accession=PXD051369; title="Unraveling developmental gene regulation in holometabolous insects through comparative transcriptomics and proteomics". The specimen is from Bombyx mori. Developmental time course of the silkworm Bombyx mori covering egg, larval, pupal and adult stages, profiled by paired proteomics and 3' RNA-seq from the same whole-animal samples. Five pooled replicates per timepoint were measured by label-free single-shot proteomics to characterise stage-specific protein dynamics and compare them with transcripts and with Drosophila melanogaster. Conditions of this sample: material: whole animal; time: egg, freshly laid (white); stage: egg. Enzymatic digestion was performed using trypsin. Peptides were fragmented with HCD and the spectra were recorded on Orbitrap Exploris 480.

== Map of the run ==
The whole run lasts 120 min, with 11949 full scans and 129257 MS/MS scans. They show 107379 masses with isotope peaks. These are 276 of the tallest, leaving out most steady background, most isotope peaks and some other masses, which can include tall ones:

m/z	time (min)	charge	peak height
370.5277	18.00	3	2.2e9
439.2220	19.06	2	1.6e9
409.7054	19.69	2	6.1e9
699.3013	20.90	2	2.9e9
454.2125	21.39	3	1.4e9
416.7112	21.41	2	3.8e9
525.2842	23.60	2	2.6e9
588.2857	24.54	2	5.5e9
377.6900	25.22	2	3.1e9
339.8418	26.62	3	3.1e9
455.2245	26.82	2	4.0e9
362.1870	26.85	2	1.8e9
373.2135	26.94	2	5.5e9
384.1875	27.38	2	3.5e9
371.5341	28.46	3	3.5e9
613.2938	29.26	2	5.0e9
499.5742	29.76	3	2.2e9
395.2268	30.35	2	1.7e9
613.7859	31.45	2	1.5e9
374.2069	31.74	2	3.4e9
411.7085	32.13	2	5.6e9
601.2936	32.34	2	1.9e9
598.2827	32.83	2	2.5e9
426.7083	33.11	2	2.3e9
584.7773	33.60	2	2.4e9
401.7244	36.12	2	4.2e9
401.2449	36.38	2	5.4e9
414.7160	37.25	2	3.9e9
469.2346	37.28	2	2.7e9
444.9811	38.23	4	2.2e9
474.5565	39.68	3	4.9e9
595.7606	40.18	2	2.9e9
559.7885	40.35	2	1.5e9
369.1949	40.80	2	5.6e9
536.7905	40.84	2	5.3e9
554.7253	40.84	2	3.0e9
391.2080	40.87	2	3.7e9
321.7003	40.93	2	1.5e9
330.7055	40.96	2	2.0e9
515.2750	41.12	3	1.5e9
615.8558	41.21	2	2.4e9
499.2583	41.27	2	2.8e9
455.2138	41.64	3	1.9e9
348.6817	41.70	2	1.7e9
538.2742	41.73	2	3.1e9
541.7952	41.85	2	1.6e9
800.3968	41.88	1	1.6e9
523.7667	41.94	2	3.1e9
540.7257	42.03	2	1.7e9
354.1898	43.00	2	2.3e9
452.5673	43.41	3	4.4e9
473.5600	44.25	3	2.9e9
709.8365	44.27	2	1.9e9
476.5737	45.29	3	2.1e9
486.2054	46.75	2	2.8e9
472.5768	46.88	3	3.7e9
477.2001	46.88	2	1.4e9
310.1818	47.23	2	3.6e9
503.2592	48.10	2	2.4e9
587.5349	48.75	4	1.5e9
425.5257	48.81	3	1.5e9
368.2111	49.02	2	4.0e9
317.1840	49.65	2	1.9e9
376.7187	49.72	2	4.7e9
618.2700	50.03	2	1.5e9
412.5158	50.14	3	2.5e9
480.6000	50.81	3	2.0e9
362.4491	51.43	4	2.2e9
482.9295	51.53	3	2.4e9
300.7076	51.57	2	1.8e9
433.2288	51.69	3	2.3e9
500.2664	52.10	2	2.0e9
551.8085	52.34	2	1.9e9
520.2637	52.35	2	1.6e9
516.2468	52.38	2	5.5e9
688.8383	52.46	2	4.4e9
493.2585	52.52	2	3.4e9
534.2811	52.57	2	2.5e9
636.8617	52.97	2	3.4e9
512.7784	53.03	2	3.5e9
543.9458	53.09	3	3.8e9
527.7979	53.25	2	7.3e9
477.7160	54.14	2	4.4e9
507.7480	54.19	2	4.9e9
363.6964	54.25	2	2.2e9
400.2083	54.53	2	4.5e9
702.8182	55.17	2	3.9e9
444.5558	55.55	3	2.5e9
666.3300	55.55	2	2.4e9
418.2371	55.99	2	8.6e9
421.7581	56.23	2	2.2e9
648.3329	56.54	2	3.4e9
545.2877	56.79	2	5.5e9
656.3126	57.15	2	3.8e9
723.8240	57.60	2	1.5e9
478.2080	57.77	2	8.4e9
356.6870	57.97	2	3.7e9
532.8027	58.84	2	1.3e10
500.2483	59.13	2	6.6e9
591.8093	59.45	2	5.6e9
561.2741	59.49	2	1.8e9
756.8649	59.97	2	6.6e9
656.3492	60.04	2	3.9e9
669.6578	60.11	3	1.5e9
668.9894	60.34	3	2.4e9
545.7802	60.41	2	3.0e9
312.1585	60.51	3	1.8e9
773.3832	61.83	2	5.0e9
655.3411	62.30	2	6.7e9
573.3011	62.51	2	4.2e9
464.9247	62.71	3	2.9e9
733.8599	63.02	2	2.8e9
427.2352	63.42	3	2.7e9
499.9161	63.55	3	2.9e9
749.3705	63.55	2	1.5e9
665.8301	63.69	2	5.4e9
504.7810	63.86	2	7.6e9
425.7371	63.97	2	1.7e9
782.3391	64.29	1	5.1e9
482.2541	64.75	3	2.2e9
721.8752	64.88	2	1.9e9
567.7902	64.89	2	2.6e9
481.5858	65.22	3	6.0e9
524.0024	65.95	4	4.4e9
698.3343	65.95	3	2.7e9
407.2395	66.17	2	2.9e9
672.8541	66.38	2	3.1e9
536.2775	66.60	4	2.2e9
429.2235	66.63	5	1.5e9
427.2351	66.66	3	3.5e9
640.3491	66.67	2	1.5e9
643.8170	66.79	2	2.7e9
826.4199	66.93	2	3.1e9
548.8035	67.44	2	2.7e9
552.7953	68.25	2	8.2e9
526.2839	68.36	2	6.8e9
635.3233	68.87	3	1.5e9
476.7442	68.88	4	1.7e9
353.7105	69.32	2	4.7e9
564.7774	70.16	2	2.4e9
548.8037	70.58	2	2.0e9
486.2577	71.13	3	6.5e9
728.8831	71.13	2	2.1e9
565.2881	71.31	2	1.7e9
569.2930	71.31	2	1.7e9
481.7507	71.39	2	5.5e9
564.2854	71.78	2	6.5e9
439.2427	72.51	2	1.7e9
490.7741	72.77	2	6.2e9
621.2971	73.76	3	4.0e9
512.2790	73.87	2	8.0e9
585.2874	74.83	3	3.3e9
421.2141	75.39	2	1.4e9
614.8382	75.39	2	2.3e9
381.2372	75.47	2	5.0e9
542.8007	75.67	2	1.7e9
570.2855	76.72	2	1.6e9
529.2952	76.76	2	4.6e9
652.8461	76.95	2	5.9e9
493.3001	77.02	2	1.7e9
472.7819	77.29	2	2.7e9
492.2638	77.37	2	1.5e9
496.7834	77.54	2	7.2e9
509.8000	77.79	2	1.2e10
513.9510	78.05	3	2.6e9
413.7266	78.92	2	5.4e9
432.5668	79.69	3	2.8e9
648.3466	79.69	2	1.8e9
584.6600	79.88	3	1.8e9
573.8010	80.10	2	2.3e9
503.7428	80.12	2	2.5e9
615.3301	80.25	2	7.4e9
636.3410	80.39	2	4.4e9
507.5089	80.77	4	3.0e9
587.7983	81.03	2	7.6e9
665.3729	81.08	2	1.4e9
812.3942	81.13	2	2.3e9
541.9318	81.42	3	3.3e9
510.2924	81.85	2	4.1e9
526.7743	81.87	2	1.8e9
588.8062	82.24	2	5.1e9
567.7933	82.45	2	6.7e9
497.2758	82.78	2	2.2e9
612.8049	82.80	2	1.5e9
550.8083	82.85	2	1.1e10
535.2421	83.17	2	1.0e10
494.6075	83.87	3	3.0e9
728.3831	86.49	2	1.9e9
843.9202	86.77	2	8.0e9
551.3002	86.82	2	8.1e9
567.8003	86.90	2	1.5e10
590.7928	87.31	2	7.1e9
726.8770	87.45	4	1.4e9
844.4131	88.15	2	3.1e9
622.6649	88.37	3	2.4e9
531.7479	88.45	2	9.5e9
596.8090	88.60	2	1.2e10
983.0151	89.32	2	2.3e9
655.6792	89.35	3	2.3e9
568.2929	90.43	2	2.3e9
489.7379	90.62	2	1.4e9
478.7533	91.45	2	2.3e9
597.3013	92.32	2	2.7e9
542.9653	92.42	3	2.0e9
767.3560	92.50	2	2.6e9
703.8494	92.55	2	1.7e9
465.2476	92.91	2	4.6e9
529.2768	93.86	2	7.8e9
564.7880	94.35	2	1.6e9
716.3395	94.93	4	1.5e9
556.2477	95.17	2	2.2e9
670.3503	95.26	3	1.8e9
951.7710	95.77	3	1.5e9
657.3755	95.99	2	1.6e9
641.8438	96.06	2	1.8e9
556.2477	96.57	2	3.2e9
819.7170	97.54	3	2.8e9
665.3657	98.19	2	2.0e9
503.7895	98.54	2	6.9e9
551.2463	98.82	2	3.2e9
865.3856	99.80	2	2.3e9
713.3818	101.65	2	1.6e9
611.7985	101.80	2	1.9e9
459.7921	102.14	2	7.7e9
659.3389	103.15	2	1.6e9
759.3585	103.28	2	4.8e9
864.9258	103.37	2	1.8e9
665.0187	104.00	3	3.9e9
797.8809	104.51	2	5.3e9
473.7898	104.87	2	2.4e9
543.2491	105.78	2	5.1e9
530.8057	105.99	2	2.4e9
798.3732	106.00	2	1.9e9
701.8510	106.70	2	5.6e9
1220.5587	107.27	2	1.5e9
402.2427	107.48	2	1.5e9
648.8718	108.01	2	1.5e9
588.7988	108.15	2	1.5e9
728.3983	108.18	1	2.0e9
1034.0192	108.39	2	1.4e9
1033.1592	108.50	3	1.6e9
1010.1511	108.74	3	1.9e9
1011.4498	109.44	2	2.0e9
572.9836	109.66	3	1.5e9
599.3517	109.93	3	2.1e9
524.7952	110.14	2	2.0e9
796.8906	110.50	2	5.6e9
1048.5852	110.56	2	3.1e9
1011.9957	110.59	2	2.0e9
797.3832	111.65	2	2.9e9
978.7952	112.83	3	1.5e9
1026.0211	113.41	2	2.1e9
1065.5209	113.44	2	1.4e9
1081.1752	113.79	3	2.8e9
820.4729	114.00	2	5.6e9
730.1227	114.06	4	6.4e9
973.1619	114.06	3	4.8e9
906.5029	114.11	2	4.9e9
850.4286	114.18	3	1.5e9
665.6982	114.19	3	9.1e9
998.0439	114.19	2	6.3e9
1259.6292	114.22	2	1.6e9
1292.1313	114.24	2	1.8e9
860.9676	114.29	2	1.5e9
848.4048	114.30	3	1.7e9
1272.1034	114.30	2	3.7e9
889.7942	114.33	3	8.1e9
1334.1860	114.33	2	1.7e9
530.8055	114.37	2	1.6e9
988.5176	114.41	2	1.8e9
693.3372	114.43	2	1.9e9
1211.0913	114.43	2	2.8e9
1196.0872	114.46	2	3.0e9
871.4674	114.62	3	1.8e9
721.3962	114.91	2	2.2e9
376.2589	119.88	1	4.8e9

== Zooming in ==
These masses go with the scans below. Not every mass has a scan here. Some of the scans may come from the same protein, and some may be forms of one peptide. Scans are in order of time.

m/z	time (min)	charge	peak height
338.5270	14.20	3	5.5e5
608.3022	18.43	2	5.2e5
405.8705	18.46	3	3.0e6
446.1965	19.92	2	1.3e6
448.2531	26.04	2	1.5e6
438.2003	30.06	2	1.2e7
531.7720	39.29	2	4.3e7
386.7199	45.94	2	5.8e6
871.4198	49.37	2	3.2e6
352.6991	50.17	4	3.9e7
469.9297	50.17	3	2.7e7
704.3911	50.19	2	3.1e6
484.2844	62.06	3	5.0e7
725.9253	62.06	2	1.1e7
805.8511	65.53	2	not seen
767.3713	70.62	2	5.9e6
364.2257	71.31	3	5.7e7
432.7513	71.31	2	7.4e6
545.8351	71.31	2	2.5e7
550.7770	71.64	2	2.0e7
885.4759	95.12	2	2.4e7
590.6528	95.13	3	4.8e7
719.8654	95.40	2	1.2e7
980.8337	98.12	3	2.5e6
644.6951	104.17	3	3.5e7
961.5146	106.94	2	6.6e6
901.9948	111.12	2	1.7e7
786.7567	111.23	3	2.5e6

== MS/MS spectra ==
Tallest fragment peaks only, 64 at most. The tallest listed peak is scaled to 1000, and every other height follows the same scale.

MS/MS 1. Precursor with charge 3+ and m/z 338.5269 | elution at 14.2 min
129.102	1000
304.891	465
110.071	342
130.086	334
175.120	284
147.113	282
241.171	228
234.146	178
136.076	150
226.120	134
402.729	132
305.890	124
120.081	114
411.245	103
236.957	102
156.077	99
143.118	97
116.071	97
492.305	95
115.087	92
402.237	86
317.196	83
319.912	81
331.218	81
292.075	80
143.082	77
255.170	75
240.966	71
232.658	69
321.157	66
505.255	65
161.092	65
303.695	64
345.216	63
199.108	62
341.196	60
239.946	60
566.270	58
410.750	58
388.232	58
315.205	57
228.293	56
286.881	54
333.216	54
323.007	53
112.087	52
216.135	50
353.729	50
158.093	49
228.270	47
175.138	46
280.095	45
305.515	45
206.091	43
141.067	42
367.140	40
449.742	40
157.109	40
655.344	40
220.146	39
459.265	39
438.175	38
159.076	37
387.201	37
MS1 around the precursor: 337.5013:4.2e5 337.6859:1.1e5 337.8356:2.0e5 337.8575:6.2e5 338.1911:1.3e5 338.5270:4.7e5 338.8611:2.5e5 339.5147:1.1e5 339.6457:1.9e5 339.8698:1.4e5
Candidate peptides: not identified

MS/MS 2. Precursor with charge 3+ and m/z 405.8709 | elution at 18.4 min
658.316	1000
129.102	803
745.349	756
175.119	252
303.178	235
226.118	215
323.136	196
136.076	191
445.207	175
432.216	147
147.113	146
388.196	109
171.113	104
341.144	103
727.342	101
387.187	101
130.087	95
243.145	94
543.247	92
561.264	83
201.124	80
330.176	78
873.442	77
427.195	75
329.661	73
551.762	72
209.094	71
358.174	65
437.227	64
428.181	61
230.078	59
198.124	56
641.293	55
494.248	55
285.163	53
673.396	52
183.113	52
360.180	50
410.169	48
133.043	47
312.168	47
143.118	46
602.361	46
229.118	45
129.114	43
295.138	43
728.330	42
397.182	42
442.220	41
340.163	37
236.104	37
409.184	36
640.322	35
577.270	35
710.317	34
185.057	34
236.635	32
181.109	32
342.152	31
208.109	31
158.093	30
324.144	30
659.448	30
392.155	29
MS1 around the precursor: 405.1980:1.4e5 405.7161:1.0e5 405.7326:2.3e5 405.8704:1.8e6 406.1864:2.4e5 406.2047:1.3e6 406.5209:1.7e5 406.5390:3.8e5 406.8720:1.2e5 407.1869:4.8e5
Candidate peptides:
1. IDNKSPEEQR (confidence 99%)
Source protein: T-complex protein 1 subunit eta (A0A8R2APR7)
What each peak is: 129.11 = imm. R; 158.09 = y1-NH3; 175.12 = y1; 201.12 = a2; 229.12 = b2; 230.08 = internal DN; 243.15 = internal NK; 303.18 = y2; 312.17 = internal NKS-H2O; 329.66 = y5 2+; 330.18 = internal NKS; 358.17 = internal DNK; 432.22 = y3; 437.23 = y7 2+; 445.21 = internal DNKS; 494.25 = y8 2+; 543.25 = y4-H2O; 551.76 = y9 2+; 561.26 = y4; 641.29 = y5-NH3; 658.32 = y5; 727.34 = y6-H2O; 728.33 = y6-NH3; 745.35 = y6; 873.44 = y7

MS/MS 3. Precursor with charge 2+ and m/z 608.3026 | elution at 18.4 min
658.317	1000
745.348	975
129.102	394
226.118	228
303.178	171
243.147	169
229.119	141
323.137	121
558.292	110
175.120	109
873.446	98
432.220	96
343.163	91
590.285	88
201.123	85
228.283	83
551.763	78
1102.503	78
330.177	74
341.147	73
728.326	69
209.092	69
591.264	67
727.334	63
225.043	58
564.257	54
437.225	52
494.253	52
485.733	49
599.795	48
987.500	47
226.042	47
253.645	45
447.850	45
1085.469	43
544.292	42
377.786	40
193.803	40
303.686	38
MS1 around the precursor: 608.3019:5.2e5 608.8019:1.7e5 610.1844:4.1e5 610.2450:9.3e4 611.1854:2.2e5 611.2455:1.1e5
Same neutral mass as scan 2, at another charge and at about the same time. Recurring here: scan 2's y2, y3, y5, y6, y7, y7 2+, y8 2+ and y9 2+.
Candidate peptides:
1. IDNKSPEEQR (confidence 99%)
Source protein: T-complex protein 1 subunit eta (A0A8R2APR7)
What each peak is: 175.12 = y1; 201.12 = a2; 229.12 = b2; 243.15 = internal NK; 303.18 = y2; 330.18 = internal NKS; 343.16 = b3; 432.22 = y3; 437.23 = y7 2+; 485.73 = y8-NH3 2+; 494.25 = y8 2+; 551.76 = y9 2+; 558.29 = b5; 599.80 = parent-NH3 2+; 658.32 = y5; 727.33 = y6-H2O; 728.33 = y6-NH3; 745.35 = y6; 873.45 = y7; 987.50 = y8; 1102.50 = y9

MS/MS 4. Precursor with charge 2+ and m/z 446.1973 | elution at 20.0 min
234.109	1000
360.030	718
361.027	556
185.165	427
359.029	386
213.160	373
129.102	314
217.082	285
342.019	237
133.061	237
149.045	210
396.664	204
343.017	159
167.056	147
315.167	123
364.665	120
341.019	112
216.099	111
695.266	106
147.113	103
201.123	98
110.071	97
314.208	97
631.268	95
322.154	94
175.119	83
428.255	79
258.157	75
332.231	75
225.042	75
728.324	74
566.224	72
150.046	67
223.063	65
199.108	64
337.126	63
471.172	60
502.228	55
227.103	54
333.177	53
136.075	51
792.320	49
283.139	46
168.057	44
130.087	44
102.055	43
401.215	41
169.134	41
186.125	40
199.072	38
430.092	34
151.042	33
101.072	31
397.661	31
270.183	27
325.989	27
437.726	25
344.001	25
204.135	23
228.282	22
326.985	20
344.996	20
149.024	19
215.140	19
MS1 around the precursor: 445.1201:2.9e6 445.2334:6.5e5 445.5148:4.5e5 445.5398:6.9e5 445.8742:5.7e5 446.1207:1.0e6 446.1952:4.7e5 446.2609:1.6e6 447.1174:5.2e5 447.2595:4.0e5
Candidate peptides:
1. VPEEDM[Oxidation]R (confidence 90%)
Source protein: T-complex protein 1 subunit eta (A0A8R2APR7)
What each peak is: 102.06 = imm. E; 169.13 = a2; 175.12 = y1; 258.16 = y2-CH4SO; 322.15 = y2; 364.67 = y6-CH4SO 2+; 396.66 = y6 2+; 502.23 = y4-CH4SO; 566.22 = y4; 631.27 = y5-CH4SO; 695.27 = y5; 728.32 = y6-CH4SO; 792.32 = y6

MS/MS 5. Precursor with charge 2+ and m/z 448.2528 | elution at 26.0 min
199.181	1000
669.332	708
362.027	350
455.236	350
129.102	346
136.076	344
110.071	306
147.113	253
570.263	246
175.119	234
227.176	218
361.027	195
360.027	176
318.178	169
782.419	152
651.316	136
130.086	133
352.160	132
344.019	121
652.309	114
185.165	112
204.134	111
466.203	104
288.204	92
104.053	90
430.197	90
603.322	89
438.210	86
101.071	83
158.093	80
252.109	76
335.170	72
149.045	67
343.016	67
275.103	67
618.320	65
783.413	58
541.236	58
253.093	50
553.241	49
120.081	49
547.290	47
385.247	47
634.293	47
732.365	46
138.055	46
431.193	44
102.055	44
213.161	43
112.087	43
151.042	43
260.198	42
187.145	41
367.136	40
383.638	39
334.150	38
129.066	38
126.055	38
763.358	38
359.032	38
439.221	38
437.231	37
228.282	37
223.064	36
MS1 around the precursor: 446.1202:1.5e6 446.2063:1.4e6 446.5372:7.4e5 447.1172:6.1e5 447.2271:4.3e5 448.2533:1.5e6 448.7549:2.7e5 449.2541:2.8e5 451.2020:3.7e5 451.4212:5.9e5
Candidate peptides:
1. LIVDHNGK (confidence 99%)
Source protein: T-complex protein 1 subunit eta (A0A8R2APR7)
What each peak is: 110.07 = imm. H; 129.10 = y1-H2O; 130.09 = y1-NH3; 147.11 = y1; 185.17 = internal IV-CO; 199.18 = a2; 204.13 = y2; 213.16 = internal IV; 227.18 = b2; 252.11 = internal HN; 253.09 = internal DH; 318.18 = y3; 335.17 = y6 2+; 352.16 = internal VDH; 367.14 = internal DHN; 438.21 = y4-NH3; 455.24 = y4; 466.20 = internal VDHN; 553.24 = y5-NH3; 570.26 = y5; 651.32 = y6-H2O; 652.31 = y6-NH3; 669.33 = y6; 732.37 = b7-NH3; 782.42 = y7

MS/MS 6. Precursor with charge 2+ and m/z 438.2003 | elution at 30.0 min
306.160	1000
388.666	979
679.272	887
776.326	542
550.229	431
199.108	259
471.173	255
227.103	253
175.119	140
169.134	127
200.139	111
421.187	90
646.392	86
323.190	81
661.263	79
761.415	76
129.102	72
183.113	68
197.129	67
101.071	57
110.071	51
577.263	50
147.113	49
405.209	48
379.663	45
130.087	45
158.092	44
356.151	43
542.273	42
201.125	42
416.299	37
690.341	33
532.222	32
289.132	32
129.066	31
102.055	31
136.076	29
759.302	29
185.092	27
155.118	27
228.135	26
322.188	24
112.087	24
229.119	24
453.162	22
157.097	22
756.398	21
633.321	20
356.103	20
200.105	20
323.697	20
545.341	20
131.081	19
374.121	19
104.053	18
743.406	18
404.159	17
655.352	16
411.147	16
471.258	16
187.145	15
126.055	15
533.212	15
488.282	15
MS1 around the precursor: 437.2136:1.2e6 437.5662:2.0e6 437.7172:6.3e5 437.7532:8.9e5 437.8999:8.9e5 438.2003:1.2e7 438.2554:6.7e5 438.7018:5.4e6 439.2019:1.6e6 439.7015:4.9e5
Relative to scan 4, this peptide measures about 15.99 Da lighter. Shared peaks include that scan's y1. Shifted by that mass, divided by the ion's charge: that scan's y2 to 306.16, y4 to 550.23, y5 to 679.27, y6 to 776.33, y6 2+ to 388.67.
Candidate peptides:
1. VPEEDMR (confidence 99%)
Source protein: T-complex protein 1 subunit eta (A0A8R2APR7)
What each peak is: 102.06 = imm. E; 104.05 = imm. M; 112.09 = imm. R-NH3; 158.09 = y1-NH3; 169.13 = a2; 175.12 = y1; 197.13 = b2; 199.11 = internal PE-CO; 227.10 = internal PE; 289.13 = y2-NH3; 306.16 = y2; 374.12 = internal EED; 379.66 = y6-H2O 2+; 388.67 = y6 2+; 404.16 = y3-NH3; 421.19 = y3; 471.17 = internal PEED; 532.22 = y4-H2O; 550.23 = y4; 661.26 = y5-H2O; 679.27 = y5; 759.30 = y6-NH3; 776.33 = y6
Probable second peptide in the scan: NLAGAQTIHGGGSK (3+, m/z 437.57): 147.11 = y1; 228.14 = b2; 405.21 = y5; 542.27 = y6; 655.35 = y7; 756.40 = y8

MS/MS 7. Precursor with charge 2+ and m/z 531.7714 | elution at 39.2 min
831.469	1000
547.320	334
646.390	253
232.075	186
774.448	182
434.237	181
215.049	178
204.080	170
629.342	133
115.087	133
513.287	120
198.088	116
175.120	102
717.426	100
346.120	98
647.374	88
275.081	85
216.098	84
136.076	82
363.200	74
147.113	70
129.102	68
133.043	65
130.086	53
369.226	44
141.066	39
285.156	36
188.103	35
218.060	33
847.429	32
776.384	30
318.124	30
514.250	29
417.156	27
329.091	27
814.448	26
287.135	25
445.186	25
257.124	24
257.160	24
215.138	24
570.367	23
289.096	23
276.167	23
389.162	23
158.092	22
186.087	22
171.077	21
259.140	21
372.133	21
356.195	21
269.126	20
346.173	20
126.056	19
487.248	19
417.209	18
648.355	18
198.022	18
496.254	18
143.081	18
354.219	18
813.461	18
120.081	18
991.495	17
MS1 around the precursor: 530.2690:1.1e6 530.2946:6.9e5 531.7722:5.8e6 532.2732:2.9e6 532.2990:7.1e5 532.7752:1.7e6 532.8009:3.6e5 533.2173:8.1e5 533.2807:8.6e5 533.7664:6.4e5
Candidate peptides:
1. AC[Carbamidomethyl]GGAVLASTR (confidence 99%)
Source protein: T-complex protein 1 subunit eta (A0A8R2APR7)
What each peak is: 133.04 = imm. C(cam); 158.09 = y1-NH3; 175.12 = y1; 186.09 = internal GGA; 204.08 = a2; 218.06 = internal C[Carbamidomethyl]G; 232.08 = b2; 259.14 = y2-NH3; 275.08 = internal C[Carbamidomethyl]GG; 276.17 = y2; 285.16 = internal GGAV; 289.10 = b3; 318.12 = a4; 346.12 = b4; 346.17 = y3-NH3; 363.20 = y3; 389.16 = a5; 417.16 = b5; 417.21 = y4-NH3; 434.24 = y4; 487.25 = y10-H2O 2+; 496.25 = y10 2+; 547.32 = y5; 646.39 = y6; 717.43 = y7; 774.45 = y8; 813.46 = y9-H2O; 814.45 = y9-NH3; 831.47 = y9; 991.50 = y10

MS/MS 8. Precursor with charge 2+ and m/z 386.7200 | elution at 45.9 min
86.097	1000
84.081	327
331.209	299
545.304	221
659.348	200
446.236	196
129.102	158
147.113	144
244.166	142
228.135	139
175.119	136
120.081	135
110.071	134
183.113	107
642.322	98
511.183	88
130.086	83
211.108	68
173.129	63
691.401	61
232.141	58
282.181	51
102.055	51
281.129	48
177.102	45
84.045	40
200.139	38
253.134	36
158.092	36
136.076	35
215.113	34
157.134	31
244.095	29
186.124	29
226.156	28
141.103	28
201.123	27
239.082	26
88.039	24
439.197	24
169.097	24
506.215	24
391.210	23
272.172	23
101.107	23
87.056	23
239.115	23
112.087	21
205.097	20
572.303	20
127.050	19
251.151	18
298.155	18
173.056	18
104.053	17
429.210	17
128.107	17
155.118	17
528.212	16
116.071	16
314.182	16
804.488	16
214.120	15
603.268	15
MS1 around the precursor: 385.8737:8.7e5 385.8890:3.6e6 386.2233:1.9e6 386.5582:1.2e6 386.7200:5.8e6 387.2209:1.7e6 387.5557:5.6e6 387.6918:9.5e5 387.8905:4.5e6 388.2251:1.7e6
Candidate peptides:
1. LNVDVGR (confidence 98%)
Source protein: BRISC and BRCA1-A complex member 2 (A0A8R2ATF2)
What each peak is: 86.10 = imm. L/I; 87.06 = imm. N; 88.04 = imm. D; 112.09 = imm. R-NH3; 158.09 = y1-NH3; 175.12 = y1; 186.12 = internal NV-CO; 200.14 = a2; 211.11 = b2-NH3; 214.12 = internal NV; 215.11 = y2-NH3; 228.14 = b2; 232.14 = y2; 314.18 = y3-NH3; 331.21 = y3; 429.21 = y4-NH3; 446.24 = y4; 545.30 = y5; 642.32 = y6-NH3; 659.35 = y6

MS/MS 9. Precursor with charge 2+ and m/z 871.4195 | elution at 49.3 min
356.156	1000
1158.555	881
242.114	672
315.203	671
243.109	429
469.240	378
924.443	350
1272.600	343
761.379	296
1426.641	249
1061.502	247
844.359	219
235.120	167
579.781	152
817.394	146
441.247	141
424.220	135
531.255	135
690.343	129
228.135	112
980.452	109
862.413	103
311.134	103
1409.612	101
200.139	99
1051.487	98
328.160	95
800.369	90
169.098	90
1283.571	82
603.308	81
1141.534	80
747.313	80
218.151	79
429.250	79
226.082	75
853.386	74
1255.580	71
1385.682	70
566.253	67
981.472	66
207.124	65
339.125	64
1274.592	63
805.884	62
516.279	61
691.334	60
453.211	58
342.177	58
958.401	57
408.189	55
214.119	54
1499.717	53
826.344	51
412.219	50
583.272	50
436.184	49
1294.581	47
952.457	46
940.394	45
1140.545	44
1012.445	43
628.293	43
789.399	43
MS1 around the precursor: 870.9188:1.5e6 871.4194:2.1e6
Candidate peptides:
1. [Carbamyl]-AQNINPHYASSSNPAK (confidence 80%)
Source protein: Ubiquitin-conjugating enzyme E2 C (101740454, A0A8R1WGW9), if the peptide is right
What each peak is: 169.10 = internal PA; 200.14 = y2-H2O; 207.12 = internal PH-CO; 218.15 = y2; 226.08 = b2-NH3; 228.14 = internal NI; 235.12 = internal PH; 243.11 = b2; 315.20 = y3; 342.18 = internal NIN; 412.22 = y4-NH3; 429.25 = y4; 453.21 = b4-NH3; 516.28 = y5; 531.26 = y10 2+; 579.78 = y11 2+; 603.31 = y6; 628.29 = y12-NH3 2+; 690.34 = y7; 761.38 = y8; 805.88 = y15-NH3 2+; 862.41 = parent-H2O 2+; 924.44 = y9; 1061.50 = y10; 1140.55 = y11-H2O; 1141.53 = y11-NH3; 1158.56 = y11; 1255.58 = y12-NH3; 1272.60 = y12; 1385.68 = y13; 1409.61 = b13-H2O; 1499.72 = y14

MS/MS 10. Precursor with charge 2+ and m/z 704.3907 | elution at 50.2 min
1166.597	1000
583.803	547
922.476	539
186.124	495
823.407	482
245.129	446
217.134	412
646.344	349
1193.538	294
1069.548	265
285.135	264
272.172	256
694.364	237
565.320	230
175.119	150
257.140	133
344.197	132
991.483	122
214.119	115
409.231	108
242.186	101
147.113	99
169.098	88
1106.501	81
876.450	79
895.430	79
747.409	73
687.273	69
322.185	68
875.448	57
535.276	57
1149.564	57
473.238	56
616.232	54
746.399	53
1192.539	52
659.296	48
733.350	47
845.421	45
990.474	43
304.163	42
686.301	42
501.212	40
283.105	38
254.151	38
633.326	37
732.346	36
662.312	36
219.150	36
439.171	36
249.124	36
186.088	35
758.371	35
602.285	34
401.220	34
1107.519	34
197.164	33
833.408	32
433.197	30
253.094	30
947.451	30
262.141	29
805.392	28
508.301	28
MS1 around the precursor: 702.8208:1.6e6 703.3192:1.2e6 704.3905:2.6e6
Candidate peptides:
1. LKPFVEEGVHPR (confidence 99%)
Source protein: T-complex protein 1 subunit eta (A0A8R2APR7)
What each peak is: 175.12 = y1; 217.13 = internal PF-CO; 242.19 = b2; 245.13 = internal PF; 272.17 = y2; 344.20 = internal PFV; 409.23 = y3; 473.24 = internal PFVE; 508.30 = y4; 535.28 = y9 2+; 565.32 = y5; 583.80 = y10 2+; 602.29 = internal PFVEE; 694.36 = y6; 805.39 = y7-H2O; 823.41 = y7; 922.48 = y8; 1069.55 = y9; 1149.56 = y10-NH3; 1166.60 = y10

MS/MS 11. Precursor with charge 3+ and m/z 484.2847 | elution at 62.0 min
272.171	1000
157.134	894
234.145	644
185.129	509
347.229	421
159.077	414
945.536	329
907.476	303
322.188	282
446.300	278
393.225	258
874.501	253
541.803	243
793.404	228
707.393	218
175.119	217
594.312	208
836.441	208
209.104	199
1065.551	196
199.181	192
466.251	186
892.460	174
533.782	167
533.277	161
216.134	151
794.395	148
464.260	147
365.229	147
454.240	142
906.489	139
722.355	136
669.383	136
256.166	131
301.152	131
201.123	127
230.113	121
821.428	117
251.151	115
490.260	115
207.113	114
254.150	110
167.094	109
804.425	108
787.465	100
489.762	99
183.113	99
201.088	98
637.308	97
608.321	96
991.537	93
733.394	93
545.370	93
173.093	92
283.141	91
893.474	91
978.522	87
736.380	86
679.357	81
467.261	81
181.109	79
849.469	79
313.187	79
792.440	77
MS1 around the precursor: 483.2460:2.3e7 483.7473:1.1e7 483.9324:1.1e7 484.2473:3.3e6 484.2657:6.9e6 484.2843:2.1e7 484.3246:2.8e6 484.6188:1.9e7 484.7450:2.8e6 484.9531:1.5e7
Candidate peptides:
1. LAALHASGANVVLSK (confidence 99%)
Source protein: T-complex protein 1 subunit eta (A0A8R2APR7)
What each peak is: 157.13 = a2; 185.13 = b2; 216.13 = y2-H2O; 234.15 = y2; 256.17 = b3; 313.19 = internal NVV; 322.19 = internal ALH; 347.23 = y3; 393.23 = internal AALH; 446.30 = y4; 541.80 = y11 2+; 545.37 = y5; 669.38 = y14 2+; 787.47 = y8; 792.44 = b9; 874.50 = y9; 906.49 = b10; 945.54 = y10

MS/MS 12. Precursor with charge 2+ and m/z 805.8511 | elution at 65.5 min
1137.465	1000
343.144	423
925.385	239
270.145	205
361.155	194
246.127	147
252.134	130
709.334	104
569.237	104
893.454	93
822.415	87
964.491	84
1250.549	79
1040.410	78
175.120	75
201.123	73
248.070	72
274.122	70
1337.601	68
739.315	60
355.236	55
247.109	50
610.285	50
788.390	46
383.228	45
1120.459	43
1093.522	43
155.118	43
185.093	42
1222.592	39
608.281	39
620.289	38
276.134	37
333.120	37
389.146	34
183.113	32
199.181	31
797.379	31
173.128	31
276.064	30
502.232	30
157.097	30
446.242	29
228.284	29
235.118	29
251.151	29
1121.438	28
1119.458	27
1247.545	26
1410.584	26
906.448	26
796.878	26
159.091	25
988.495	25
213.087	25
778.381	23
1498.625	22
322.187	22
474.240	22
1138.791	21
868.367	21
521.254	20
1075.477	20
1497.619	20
Candidate peptides:
1. ISC[Carbamidomethyl]LPDGEEC[Carbamidomethyl]QFR (confidence 99%)
Source protein: BRISC and BRCA1-A complex member 2 (A0A8R2ATF2)
What each peak is: 173.13 = a2; 175.12 = y1; 183.11 = b2-H2O; 185.09 = internal PD-CO; 201.12 = b2; 213.09 = internal PD; 248.07 = internal SC[Carbamidomethyl]; 276.13 = internal QF; 322.19 = y2; 343.14 = b3-H2O; 361.16 = b3; 446.24 = a4; 474.24 = b4; 569.24 = y9 2+; 610.29 = y4; 739.32 = y5; 868.37 = y6; 925.39 = y7; 1040.41 = y8; 1119.46 = y9-H2O; 1137.47 = y9; 1250.55 = y10; 1410.58 = y11; 1497.62 = y12; 1498.63 = y12 isotope
Probable second peptide in the scan: LC[Carbamidomethyl]DEEAALTSTGMGR (2+, m/z 805.86): 274.12 = b2; 521.25 = y5; 608.28 = y6; 709.33 = y7; 822.42 = y8; 893.45 = y9; 964.49 = y10; 1337.60 = y13

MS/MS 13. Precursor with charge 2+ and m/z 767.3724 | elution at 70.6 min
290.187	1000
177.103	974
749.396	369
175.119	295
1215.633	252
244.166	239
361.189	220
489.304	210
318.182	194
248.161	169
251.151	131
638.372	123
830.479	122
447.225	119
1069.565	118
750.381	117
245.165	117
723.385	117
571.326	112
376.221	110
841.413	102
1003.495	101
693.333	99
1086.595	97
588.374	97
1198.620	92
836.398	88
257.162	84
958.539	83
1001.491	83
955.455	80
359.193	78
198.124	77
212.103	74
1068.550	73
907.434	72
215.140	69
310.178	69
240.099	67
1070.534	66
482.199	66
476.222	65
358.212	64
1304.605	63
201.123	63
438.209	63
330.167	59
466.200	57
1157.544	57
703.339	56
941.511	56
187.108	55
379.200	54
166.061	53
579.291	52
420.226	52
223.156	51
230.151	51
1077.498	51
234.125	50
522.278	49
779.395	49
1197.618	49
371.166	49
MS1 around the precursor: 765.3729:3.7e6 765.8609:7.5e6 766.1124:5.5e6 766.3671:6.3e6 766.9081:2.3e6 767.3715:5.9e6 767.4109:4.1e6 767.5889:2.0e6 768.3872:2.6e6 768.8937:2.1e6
Candidate peptides:
1. KTFSYAGFEMQPK (confidence 70%)
Source protein: T-complex protein 1 subunit eta (A0A8R2APR7), if the peptide is right
What each peak is: 230.15 = b2; 244.17 = y2; 447.23 = b4-NH3; 703.34 = y12 2+; 836.40 = y7; 907.43 = y8; 1157.54 = y10; 1304.61 = y11

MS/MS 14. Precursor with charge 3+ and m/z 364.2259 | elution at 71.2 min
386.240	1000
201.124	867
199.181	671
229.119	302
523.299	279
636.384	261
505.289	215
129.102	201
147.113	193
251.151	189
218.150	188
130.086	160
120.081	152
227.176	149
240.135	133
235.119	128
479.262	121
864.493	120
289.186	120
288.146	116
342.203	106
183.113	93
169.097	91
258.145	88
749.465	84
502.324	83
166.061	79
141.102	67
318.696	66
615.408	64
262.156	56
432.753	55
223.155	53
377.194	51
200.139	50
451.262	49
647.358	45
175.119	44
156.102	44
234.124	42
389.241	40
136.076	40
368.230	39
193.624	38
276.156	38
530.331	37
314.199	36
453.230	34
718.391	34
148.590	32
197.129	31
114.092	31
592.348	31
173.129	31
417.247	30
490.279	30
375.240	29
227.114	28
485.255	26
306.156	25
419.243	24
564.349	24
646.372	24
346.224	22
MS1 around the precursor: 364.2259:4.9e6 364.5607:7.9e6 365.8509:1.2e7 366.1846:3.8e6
Candidate peptides:
1. LLDIIHPAAK (confidence 99%)
Source protein: T-complex protein 1 subunit eta (A0A8R2APR7)
What each peak is: 129.10 = y1-H2O; 130.09 = y1-NH3; 141.10 = internal PA-CO; 147.11 = y1; 169.10 = internal PA; 193.62 = y4 2+; 199.18 = a2; 200.14 = y2-H2O; 201.12 = y2-NH3; 218.15 = y2; 223.16 = internal IH-CO; 227.18 = b2; 229.12 = internal LD; 235.12 = internal HP; 240.14 = internal PAA; 251.15 = internal IH; 262.16 = y5 2+; 289.19 = y3; 306.16 = internal HPA; 318.70 = y6 2+; 342.20 = b3; 368.23 = y4-H2O; 375.24 = y7 2+; 377.19 = internal HPAA; 386.24 = y4; 419.24 = internal IHPA; 432.75 = y8 2+; 479.26 = internal DIIH; 523.30 = y5; 636.38 = y6; 749.47 = y7; 864.49 = y8

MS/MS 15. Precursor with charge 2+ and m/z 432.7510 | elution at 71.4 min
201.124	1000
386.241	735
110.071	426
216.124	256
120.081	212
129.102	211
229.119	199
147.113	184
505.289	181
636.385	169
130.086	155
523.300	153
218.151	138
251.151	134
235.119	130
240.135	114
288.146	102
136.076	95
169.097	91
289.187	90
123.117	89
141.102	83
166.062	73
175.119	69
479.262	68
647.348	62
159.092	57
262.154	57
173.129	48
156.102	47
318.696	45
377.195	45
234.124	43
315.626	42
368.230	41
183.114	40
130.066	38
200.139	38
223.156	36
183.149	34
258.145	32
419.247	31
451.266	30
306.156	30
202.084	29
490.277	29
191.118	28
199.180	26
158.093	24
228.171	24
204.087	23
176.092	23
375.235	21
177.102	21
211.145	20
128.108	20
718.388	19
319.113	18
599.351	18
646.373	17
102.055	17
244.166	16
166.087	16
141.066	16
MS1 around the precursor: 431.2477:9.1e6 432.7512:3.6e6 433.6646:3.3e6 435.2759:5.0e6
Relative to scan 14, this peptide measures about 226.17 Da lighter. The two peak together, so the shorter may have broken off the longer in the ion source. Recurring here: that scan's y2, y3, y4, y5, y5 2+, y6, y6 2+ and y7 2+.
Candidate peptides:
1. DIIHPAAK (confidence 99%)
Source protein: T-complex protein 1 subunit eta (A0A8R2APR7)
What each peak is: 110.07 = imm. H; 129.10 = y1-H2O; 130.09 = y1-NH3; 141.10 = internal PA-CO; 147.11 = y1; 169.10 = internal PA; 200.14 = y2-H2O; 201.12 = a2; 218.15 = y2; 223.16 = internal IH-CO; 229.12 = b2; 235.12 = internal HP; 240.14 = b4 2+; 251.15 = internal IH; 262.15 = y5 2+; 289.19 = y3; 306.16 = internal HPA; 318.70 = y6 2+; 368.23 = y4-H2O; 375.24 = y7 2+; 377.20 = internal HPAA; 386.24 = y4; 451.27 = a4; 479.26 = b4; 523.30 = y5; 636.39 = y6; 647.35 = b6; 718.39 = b7

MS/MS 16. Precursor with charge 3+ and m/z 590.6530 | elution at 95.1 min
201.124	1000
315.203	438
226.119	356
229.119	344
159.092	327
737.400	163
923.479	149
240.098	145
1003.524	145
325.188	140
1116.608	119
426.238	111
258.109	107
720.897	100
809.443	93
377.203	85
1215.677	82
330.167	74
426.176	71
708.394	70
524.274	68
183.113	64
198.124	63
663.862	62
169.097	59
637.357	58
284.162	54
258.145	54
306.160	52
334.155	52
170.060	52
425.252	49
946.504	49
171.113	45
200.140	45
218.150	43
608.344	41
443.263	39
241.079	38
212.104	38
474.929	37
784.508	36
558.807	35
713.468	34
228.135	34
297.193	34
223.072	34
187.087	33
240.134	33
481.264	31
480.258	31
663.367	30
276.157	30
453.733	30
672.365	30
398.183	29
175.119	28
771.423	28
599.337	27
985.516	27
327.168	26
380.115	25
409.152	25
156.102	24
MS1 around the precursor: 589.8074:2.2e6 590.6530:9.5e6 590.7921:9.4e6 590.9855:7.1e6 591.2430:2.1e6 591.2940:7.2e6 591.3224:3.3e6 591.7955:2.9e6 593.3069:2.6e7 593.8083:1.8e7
Candidate peptides:
1. DLTPQVLGHTALFTEK (confidence 99%)
Source protein: T-complex protein 1 subunit eta (A0A8R2APR7)
What each peak is: 171.11 = internal LG; 198.12 = internal PQ-CO; 201.12 = a2; 226.12 = internal PQ; 229.12 = b2; 258.15 = y2-H2O; 276.16 = y2; 327.17 = internal TPQ; 330.17 = b3; 377.20 = y3; 426.24 = internal TPQV; 481.26 = b9 2+; 524.27 = y4; 558.81 = y10 2+; 599.34 = y11-H2O 2+; 608.34 = y11 2+; 637.36 = y5; 663.37 = y12-H2O 2+; 663.86 = y12-NH3 2+; 672.37 = y12 2+; 708.39 = y6; 720.90 = y13 2+; 771.42 = y14 2+; 809.44 = y7; 946.50 = y8; 985.52 = y9-H2O; 1003.52 = y9; 1116.61 = y10; 1215.68 = y11
Probable second peptide in the scan: VGAPAAGALLALR (2+, m/z 590.36): 175.12 = y1; 228.14 = b3; 325.19 = b4; 713.47 = y7; 784.51 = y8

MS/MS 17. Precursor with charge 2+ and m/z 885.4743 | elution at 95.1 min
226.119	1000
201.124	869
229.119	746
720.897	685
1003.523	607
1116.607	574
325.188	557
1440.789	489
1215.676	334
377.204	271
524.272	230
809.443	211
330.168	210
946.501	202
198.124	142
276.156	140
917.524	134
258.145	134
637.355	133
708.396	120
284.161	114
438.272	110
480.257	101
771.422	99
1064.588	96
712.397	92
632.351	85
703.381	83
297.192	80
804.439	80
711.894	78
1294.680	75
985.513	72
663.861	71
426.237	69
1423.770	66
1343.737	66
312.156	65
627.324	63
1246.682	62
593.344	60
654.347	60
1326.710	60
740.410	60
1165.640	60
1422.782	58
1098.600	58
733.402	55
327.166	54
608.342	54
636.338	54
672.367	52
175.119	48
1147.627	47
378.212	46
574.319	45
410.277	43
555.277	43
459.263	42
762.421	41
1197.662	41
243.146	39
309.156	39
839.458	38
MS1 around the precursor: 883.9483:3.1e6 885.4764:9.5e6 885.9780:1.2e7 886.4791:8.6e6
The same neutral mass as scan 16, at another charge and at about the same time. Recurring here: scan 16's y8, y9, y10, y11, y11 2+, y12 2+, y13 2+ and y14 2+.
Candidate peptides:
1. DLTPQVLGHTALFTEK (confidence 99%)
Source protein: T-complex protein 1 subunit eta (A0A8R2APR7)
What each peak is: 198.12 = internal PQ-CO; 201.12 = a2; 226.12 = internal PQ; 229.12 = b2; 258.15 = y2-H2O; 276.16 = y2; 309.16 = internal TPQ-H2O; 312.16 = b3-H2O; 325.19 = internal PQV; 327.17 = internal TPQ; 330.17 = b3; 377.20 = y3; 426.24 = internal TPQV; 438.27 = internal PQVL; 524.27 = y4; 555.28 = b5; 608.34 = y11 2+; 632.35 = internal PQVLGH; 636.34 = b6-H2O; 637.36 = y5; 654.35 = b6; 663.86 = y12-NH3 2+; 672.37 = y12 2+; 708.40 = y6; 711.89 = y13-H2O 2+; 712.40 = y13-H2O 2+ isotope; 720.90 = y13 2+; 762.42 = y14-H2O 2+; 771.42 = y14 2+; 809.44 = y7; 946.50 = y8; 985.51 = y9-H2O; 1003.52 = y9; 1098.60 = y10-H2O; 1116.61 = y10; 1197.66 = y11-H2O; 1215.68 = y11; 1246.68 = b12; 1326.71 = y12-NH3; 1343.74 = y12; 1422.78 = y13-H2O; 1423.77 = y13-NH3; 1440.79 = y13

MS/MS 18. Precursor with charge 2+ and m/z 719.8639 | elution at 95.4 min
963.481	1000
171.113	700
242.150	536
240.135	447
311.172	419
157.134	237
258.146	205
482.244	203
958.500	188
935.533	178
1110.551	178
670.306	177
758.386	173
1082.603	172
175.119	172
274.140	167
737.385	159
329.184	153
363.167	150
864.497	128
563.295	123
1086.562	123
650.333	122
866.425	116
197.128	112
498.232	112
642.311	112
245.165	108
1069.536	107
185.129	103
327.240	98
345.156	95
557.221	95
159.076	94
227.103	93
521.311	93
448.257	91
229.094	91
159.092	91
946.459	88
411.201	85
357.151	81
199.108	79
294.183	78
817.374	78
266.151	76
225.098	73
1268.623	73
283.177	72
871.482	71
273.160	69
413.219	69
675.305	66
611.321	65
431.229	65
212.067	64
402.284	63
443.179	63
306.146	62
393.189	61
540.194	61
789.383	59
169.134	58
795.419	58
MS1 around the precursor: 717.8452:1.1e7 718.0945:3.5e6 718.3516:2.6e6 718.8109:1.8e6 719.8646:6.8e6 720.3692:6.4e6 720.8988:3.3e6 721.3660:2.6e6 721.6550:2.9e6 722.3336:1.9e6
Candidate peptides:
1. GISAFPESENLFK (confidence 99%)
Source protein: Ubiquitin-conjugating enzyme E2 C (101740454, A0A8R1WGW9)
What each peak is: 159.08 = internal SA; 171.11 = b2; 199.11 = internal PE-CO; 227.10 = internal PE; 240.14 = b3-H2O; 258.15 = b3; 294.18 = y2; 306.15 = internal SAF; 311.17 = b4-H2O; 329.18 = b4; 443.18 = internal PESE; 482.24 = y8 2+; 521.31 = y4; 557.22 = internal PESEN; 670.31 = internal PESENL; 737.39 = y6; 789.38 = b8; 866.43 = y7; 946.46 = y8-NH3; 963.48 = y8; 1110.55 = y9; 1268.62 = y11

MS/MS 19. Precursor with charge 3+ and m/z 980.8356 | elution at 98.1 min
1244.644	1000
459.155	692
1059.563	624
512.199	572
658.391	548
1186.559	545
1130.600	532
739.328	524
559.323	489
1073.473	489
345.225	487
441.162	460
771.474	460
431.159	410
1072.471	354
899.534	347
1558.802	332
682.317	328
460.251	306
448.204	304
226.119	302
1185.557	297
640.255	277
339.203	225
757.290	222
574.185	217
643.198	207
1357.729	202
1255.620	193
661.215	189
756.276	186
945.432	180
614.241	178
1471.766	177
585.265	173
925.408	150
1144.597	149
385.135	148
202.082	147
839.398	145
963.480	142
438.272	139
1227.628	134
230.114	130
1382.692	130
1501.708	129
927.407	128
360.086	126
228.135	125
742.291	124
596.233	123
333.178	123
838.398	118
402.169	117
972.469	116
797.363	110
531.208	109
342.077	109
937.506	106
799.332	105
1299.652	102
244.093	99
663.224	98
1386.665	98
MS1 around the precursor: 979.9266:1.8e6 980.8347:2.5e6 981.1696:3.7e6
Candidate peptides:
1. EGTDQTQGKPQLVSNINAC[Carbamidomethyl]QLVVDAVR (confidence 99%)
Source protein: T-complex protein 1 subunit eta (A0A8R2APR7)
What each peak is: 202.08 = internal SN; 226.12 = internal PQ; 228.14 = internal NI; 230.11 = internal QT; 244.09 = internal DQ; 339.20 = internal PQL; 345.23 = y3; 385.14 = b4-H2O; 438.27 = internal PQLV; 460.25 = y4; 531.21 = b5; 559.32 = y5; 614.24 = b6-H2O; 658.39 = y6; 771.47 = y7; 799.33 = b8-H2O; 899.53 = y8; 927.41 = b9-H2O; 945.43 = b9; 1059.56 = y9; 1130.60 = y10; 1227.63 = y11-NH3; 1244.64 = y11; 1357.73 = y12; 1382.69 = b13; 1471.77 = y13; 1558.80 = y14

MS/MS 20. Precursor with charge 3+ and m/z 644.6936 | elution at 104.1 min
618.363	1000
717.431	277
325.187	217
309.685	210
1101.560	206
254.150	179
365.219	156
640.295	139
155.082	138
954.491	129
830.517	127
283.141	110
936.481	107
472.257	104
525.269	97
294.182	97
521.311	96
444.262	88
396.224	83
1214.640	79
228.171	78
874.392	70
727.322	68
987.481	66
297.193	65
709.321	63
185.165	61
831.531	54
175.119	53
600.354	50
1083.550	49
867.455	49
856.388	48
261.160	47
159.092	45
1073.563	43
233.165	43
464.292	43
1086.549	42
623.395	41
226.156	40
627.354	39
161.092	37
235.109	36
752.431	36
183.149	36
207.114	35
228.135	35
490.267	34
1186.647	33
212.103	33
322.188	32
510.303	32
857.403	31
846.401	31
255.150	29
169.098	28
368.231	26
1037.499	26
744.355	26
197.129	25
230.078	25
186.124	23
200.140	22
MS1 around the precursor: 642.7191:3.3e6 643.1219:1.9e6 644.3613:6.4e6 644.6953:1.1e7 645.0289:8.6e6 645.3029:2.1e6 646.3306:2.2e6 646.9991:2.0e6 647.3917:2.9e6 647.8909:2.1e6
Candidate peptides:
1. KVPGGALEDSFLVPGVAFK picked at isotope +1 (confidence 99%)
Source protein: T-complex protein 1 subunit eta (A0A8R2APR7)
What each peak is: 155.08 = internal PG; 197.13 = internal VP; 207.11 = internal SF-CO; 212.10 = internal PGG; 228.14 = internal GVA; 228.17 = b2; 235.11 = internal SF; 254.15 = internal VPG; 261.16 = y5 2+; 283.14 = internal PGGA; 294.18 = y2; 309.69 = y6 2+; 325.19 = internal PGVA; 365.22 = y3; 396.22 = internal PGGAL; 464.29 = y4; 472.26 = internal PGVAF; 510.30 = b6; 521.31 = y5; 525.27 = internal PGGALE; 618.36 = y6; 623.40 = b7; 717.43 = y7; 752.43 = b8; 830.52 = y8; 867.46 = b9; 936.48 = b10-H2O; 954.49 = b10; 1073.56 = a11; 1083.55 = b11-H2O; 1101.56 = b11; 1186.65 = a12; 1214.64 = b12

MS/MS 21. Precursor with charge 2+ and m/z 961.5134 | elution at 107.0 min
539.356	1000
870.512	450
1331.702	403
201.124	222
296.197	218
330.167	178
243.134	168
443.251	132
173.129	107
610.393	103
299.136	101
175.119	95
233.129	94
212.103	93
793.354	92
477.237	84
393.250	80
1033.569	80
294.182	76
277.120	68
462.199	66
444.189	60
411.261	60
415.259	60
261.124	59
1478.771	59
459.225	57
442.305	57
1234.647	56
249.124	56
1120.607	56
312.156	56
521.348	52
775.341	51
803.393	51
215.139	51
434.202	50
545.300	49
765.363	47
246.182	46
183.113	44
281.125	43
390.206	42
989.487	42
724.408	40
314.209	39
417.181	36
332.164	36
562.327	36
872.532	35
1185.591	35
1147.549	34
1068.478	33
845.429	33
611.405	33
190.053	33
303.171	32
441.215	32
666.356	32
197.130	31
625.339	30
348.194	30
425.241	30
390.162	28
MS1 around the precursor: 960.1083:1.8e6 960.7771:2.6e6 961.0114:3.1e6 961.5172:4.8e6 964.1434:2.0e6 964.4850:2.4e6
Candidate peptides:
1. LSLEFPNSYPYAPPVVK picked at isotope +1 (confidence 99%)
Source protein: Ubiquitin-conjugating enzyme E2 C (101740454, A0A8R1WGW9)
What each peak is: 173.13 = a2; 183.11 = b2-H2O; 197.13 = internal PV; 201.12 = b2; 212.10 = internal PN; 215.14 = internal LE-CO; 233.13 = internal YP-CO; 243.13 = internal LE; 246.18 = y2; 249.12 = internal EF-CO; 261.12 = internal YP; 277.12 = internal EF; 281.13 = internal PNS-H2O; 294.18 = internal PPV; 296.20 = b3-H2O; 299.14 = internal PNS; 312.16 = internal SLE-H2O; 314.21 = b3; 330.17 = internal SLE; 332.16 = internal PYA; 390.21 = internal LEF; 393.25 = internal PPVV; 415.26 = a4; 425.24 = b4-H2O; 442.31 = y4; 443.25 = b4; 462.20 = internal PNSY; 477.24 = internal SLEF; 539.36 = y5; 610.39 = y6; 625.34 = internal PYAPPV; 666.36 = y12 2+; 870.51 = y8; 1033.57 = y9; 1120.61 = y10; 1234.65 = y11; 1331.70 = y12; 1478.77 = y13

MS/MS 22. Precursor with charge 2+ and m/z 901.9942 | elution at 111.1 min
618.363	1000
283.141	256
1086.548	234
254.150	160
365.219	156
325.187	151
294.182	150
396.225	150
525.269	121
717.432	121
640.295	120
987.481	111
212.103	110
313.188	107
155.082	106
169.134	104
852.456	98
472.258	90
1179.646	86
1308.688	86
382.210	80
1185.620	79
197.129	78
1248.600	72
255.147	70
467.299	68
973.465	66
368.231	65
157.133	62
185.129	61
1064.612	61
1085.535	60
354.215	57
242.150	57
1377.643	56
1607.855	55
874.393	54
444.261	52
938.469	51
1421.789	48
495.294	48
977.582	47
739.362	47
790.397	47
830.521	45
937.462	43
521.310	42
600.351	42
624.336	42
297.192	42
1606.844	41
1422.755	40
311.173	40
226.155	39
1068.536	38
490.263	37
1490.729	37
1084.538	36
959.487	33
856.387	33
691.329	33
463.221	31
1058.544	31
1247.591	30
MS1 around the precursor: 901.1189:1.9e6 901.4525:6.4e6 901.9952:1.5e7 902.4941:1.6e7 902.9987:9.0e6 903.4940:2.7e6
Candidate peptides:
1. VPGGALEDSFLVPGVAFK (confidence 90%)
Source protein: T-complex protein 1 subunit eta (A0A8R2APR7)
What each peak is: 155.08 = internal PG; 157.13 = internal AL-CO; 169.13 = a2; 185.13 = internal AL; 197.13 = b2; 212.10 = internal PGG; 226.16 = a3; 242.15 = internal GAL; 254.15 = b3; 283.14 = internal PGGA; 294.18 = y2; 311.17 = b4; 325.19 = internal PGVA; 354.22 = a5; 365.22 = y3; 382.21 = b5; 396.23 = internal PGGAL; 463.22 = internal DSFL; 467.30 = a6; 472.26 = internal PGVAF; 495.29 = b6; 521.31 = y5; 525.27 = internal PGGALE; 618.36 = y6; 624.34 = b7; 717.43 = y7; 739.36 = b8; 830.52 = y8; 852.46 = y17 2+; 973.47 = b10; 977.58 = y9; 1064.61 = y10; 1068.54 = b11-H2O; 1086.55 = b11; 1179.65 = y11; 1185.62 = b12; 1308.69 = y12; 1606.84 = y16; 1607.86 = y16 isotope

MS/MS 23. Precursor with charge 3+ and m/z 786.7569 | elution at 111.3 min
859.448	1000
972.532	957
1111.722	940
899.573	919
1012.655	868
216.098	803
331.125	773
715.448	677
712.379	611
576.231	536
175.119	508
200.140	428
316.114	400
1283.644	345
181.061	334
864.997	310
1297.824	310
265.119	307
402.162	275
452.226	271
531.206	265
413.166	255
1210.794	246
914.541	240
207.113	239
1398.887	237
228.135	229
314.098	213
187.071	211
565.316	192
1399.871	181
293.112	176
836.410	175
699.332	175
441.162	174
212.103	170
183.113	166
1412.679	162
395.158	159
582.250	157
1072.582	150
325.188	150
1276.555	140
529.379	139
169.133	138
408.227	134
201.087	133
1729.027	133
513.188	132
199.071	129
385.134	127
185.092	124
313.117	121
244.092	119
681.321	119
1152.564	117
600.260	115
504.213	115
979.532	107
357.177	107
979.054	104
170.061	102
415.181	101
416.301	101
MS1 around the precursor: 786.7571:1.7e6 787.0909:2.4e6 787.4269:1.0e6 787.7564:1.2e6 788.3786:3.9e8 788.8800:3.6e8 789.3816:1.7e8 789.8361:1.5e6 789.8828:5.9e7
Candidate peptides:
1. SQDAEVGDGTTSVVILAGEILKR (confidence 99%)
Source protein: T-complex protein 1 subunit eta (A0A8R2APR7)
What each peak is: 175.12 = y1; 187.07 = internal DA; 199.07 = b2-NH3; 200.14 = y3-NH3 2+; 201.09 = internal AE; 216.10 = b2; 244.09 = internal QD; 313.12 = b3-H2O; 314.10 = b3-NH3; 316.11 = internal DAE; 331.13 = b3; 357.18 = internal AEVG; 385.13 = b4-NH3; 402.16 = b4; 415.18 = internal DAEV; 416.30 = y3; 529.38 = y4; 531.21 = b5; 715.45 = y6; 865.00 = y17 2+; 899.57 = y8; 914.54 = y18 2+; 979.05 = y19 2+; 1012.66 = y9; 1111.72 = y10; 1210.79 = y11; 1297.82 = y12

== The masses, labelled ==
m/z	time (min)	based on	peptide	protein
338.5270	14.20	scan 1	unknown	-
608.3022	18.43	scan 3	IDNKSPEEQR	T-complex protein 1 subunit eta (A0A8R2APR7)
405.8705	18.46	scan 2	IDNKSPEEQR	T-complex protein 1 subunit eta (A0A8R2APR7)
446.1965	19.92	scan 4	VPEEDM[Oxidation]R	T-complex protein 1 subunit eta (A0A8R2APR7)
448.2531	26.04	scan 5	LIVDHNGK	T-complex protein 1 subunit eta (A0A8R2APR7)
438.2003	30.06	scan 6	VPEEDMR	T-complex protein 1 subunit eta (A0A8R2APR7)
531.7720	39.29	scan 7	AC[Carbamidomethyl]GGAVLASTR	T-complex protein 1 subunit eta (A0A8R2APR7)
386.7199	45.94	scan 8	LNVDVGR	BRISC and BRCA1-A complex member 2 (A0A8R2ATF2)
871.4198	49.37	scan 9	[Carbamyl]-AQNINPHYASSSNPAK (uncertain)	Ubiquitin-conjugating enzyme E2 C (A0A8R1WGW9), if the peptide is right
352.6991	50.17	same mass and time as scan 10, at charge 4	LKPFVEEGVHPR	T-complex protein 1 subunit eta (A0A8R2APR7)
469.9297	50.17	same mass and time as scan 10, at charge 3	LKPFVEEGVHPR	T-complex protein 1 subunit eta (A0A8R2APR7)
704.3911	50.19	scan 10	LKPFVEEGVHPR	T-complex protein 1 subunit eta (A0A8R2APR7)
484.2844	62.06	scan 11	LAALHASGANVVLSK	T-complex protein 1 subunit eta (A0A8R2APR7)
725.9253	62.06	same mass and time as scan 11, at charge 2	LAALHASGANVVLSK	T-complex protein 1 subunit eta (A0A8R2APR7)
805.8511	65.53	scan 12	ISC[Carbamidomethyl]LPDGEEC[Carbamidomethyl]QFR	BRISC and BRCA1-A complex member 2 (A0A8R2ATF2)
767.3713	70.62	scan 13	KTFSYAGFEMQPK (uncertain)	T-complex protein 1 subunit eta (A0A8R2APR7), if the peptide is right
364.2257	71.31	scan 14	LLDIIHPAAK	T-complex protein 1 subunit eta (A0A8R2APR7)
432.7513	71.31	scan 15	DIIHPAAK	T-complex protein 1 subunit eta (A0A8R2APR7)
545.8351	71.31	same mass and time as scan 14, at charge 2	LLDIIHPAAK	T-complex protein 1 subunit eta (A0A8R2APR7)
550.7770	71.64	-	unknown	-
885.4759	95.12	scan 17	DLTPQVLGHTALFTEK	T-complex protein 1 subunit eta (A0A8R2APR7)
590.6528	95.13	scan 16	DLTPQVLGHTALFTEK	T-complex protein 1 subunit eta (A0A8R2APR7)
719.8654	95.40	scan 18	GISAFPESENLFK	Ubiquitin-conjugating enzyme E2 C (A0A8R1WGW9)
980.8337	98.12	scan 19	EGTDQTQGKPQLVSNINAC[Carbamidomethyl]QLVVDAVR	T-complex protein 1 subunit eta (A0A8R2APR7)
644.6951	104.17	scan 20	KVPGGALEDSFLVPGVAFK picked at isotope +1	T-complex protein 1 subunit eta (A0A8R2APR7)
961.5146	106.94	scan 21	LSLEFPNSYPYAPPVVK picked at isotope +1	Ubiquitin-conjugating enzyme E2 C (A0A8R1WGW9)
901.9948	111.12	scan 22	VPGGALEDSFLVPGVAFK	T-complex protein 1 subunit eta (A0A8R2APR7)
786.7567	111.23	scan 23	SQDAEVGDGTTSVVILAGEILKR	T-complex protein 1 subunit eta (A0A8R2APR7)

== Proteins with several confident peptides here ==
- Scans 2, 3, 4, 5, 6, 7, 10, 11, 14, 15, 16, 17, 19, 20, 22 and 23: 13 peptides of T-complex protein 1 subunit eta (A0A8R2APR7). These scans cover residues 10-36, 47-54, 67-76, 84-118, 142-151, 199-217, 278-292, 314-320 and 325-351 of its 542 residues. Scan 13 may belong here too.
- Scans 8 and 12: 2 peptides of BRISC and BRCA1-A complex member 2 (A0A8R2ATF2). These scans cover residues 41-53 and 174-180 of its 366 residues.
- Scans 18 and 21: 2 peptides of Ubiquitin-conjugating enzyme E2 C (101740454, A0A8R1WGW9). These scans cover residues 49-61 and 81-97 of its 176 residues. Scan 9 may belong here too.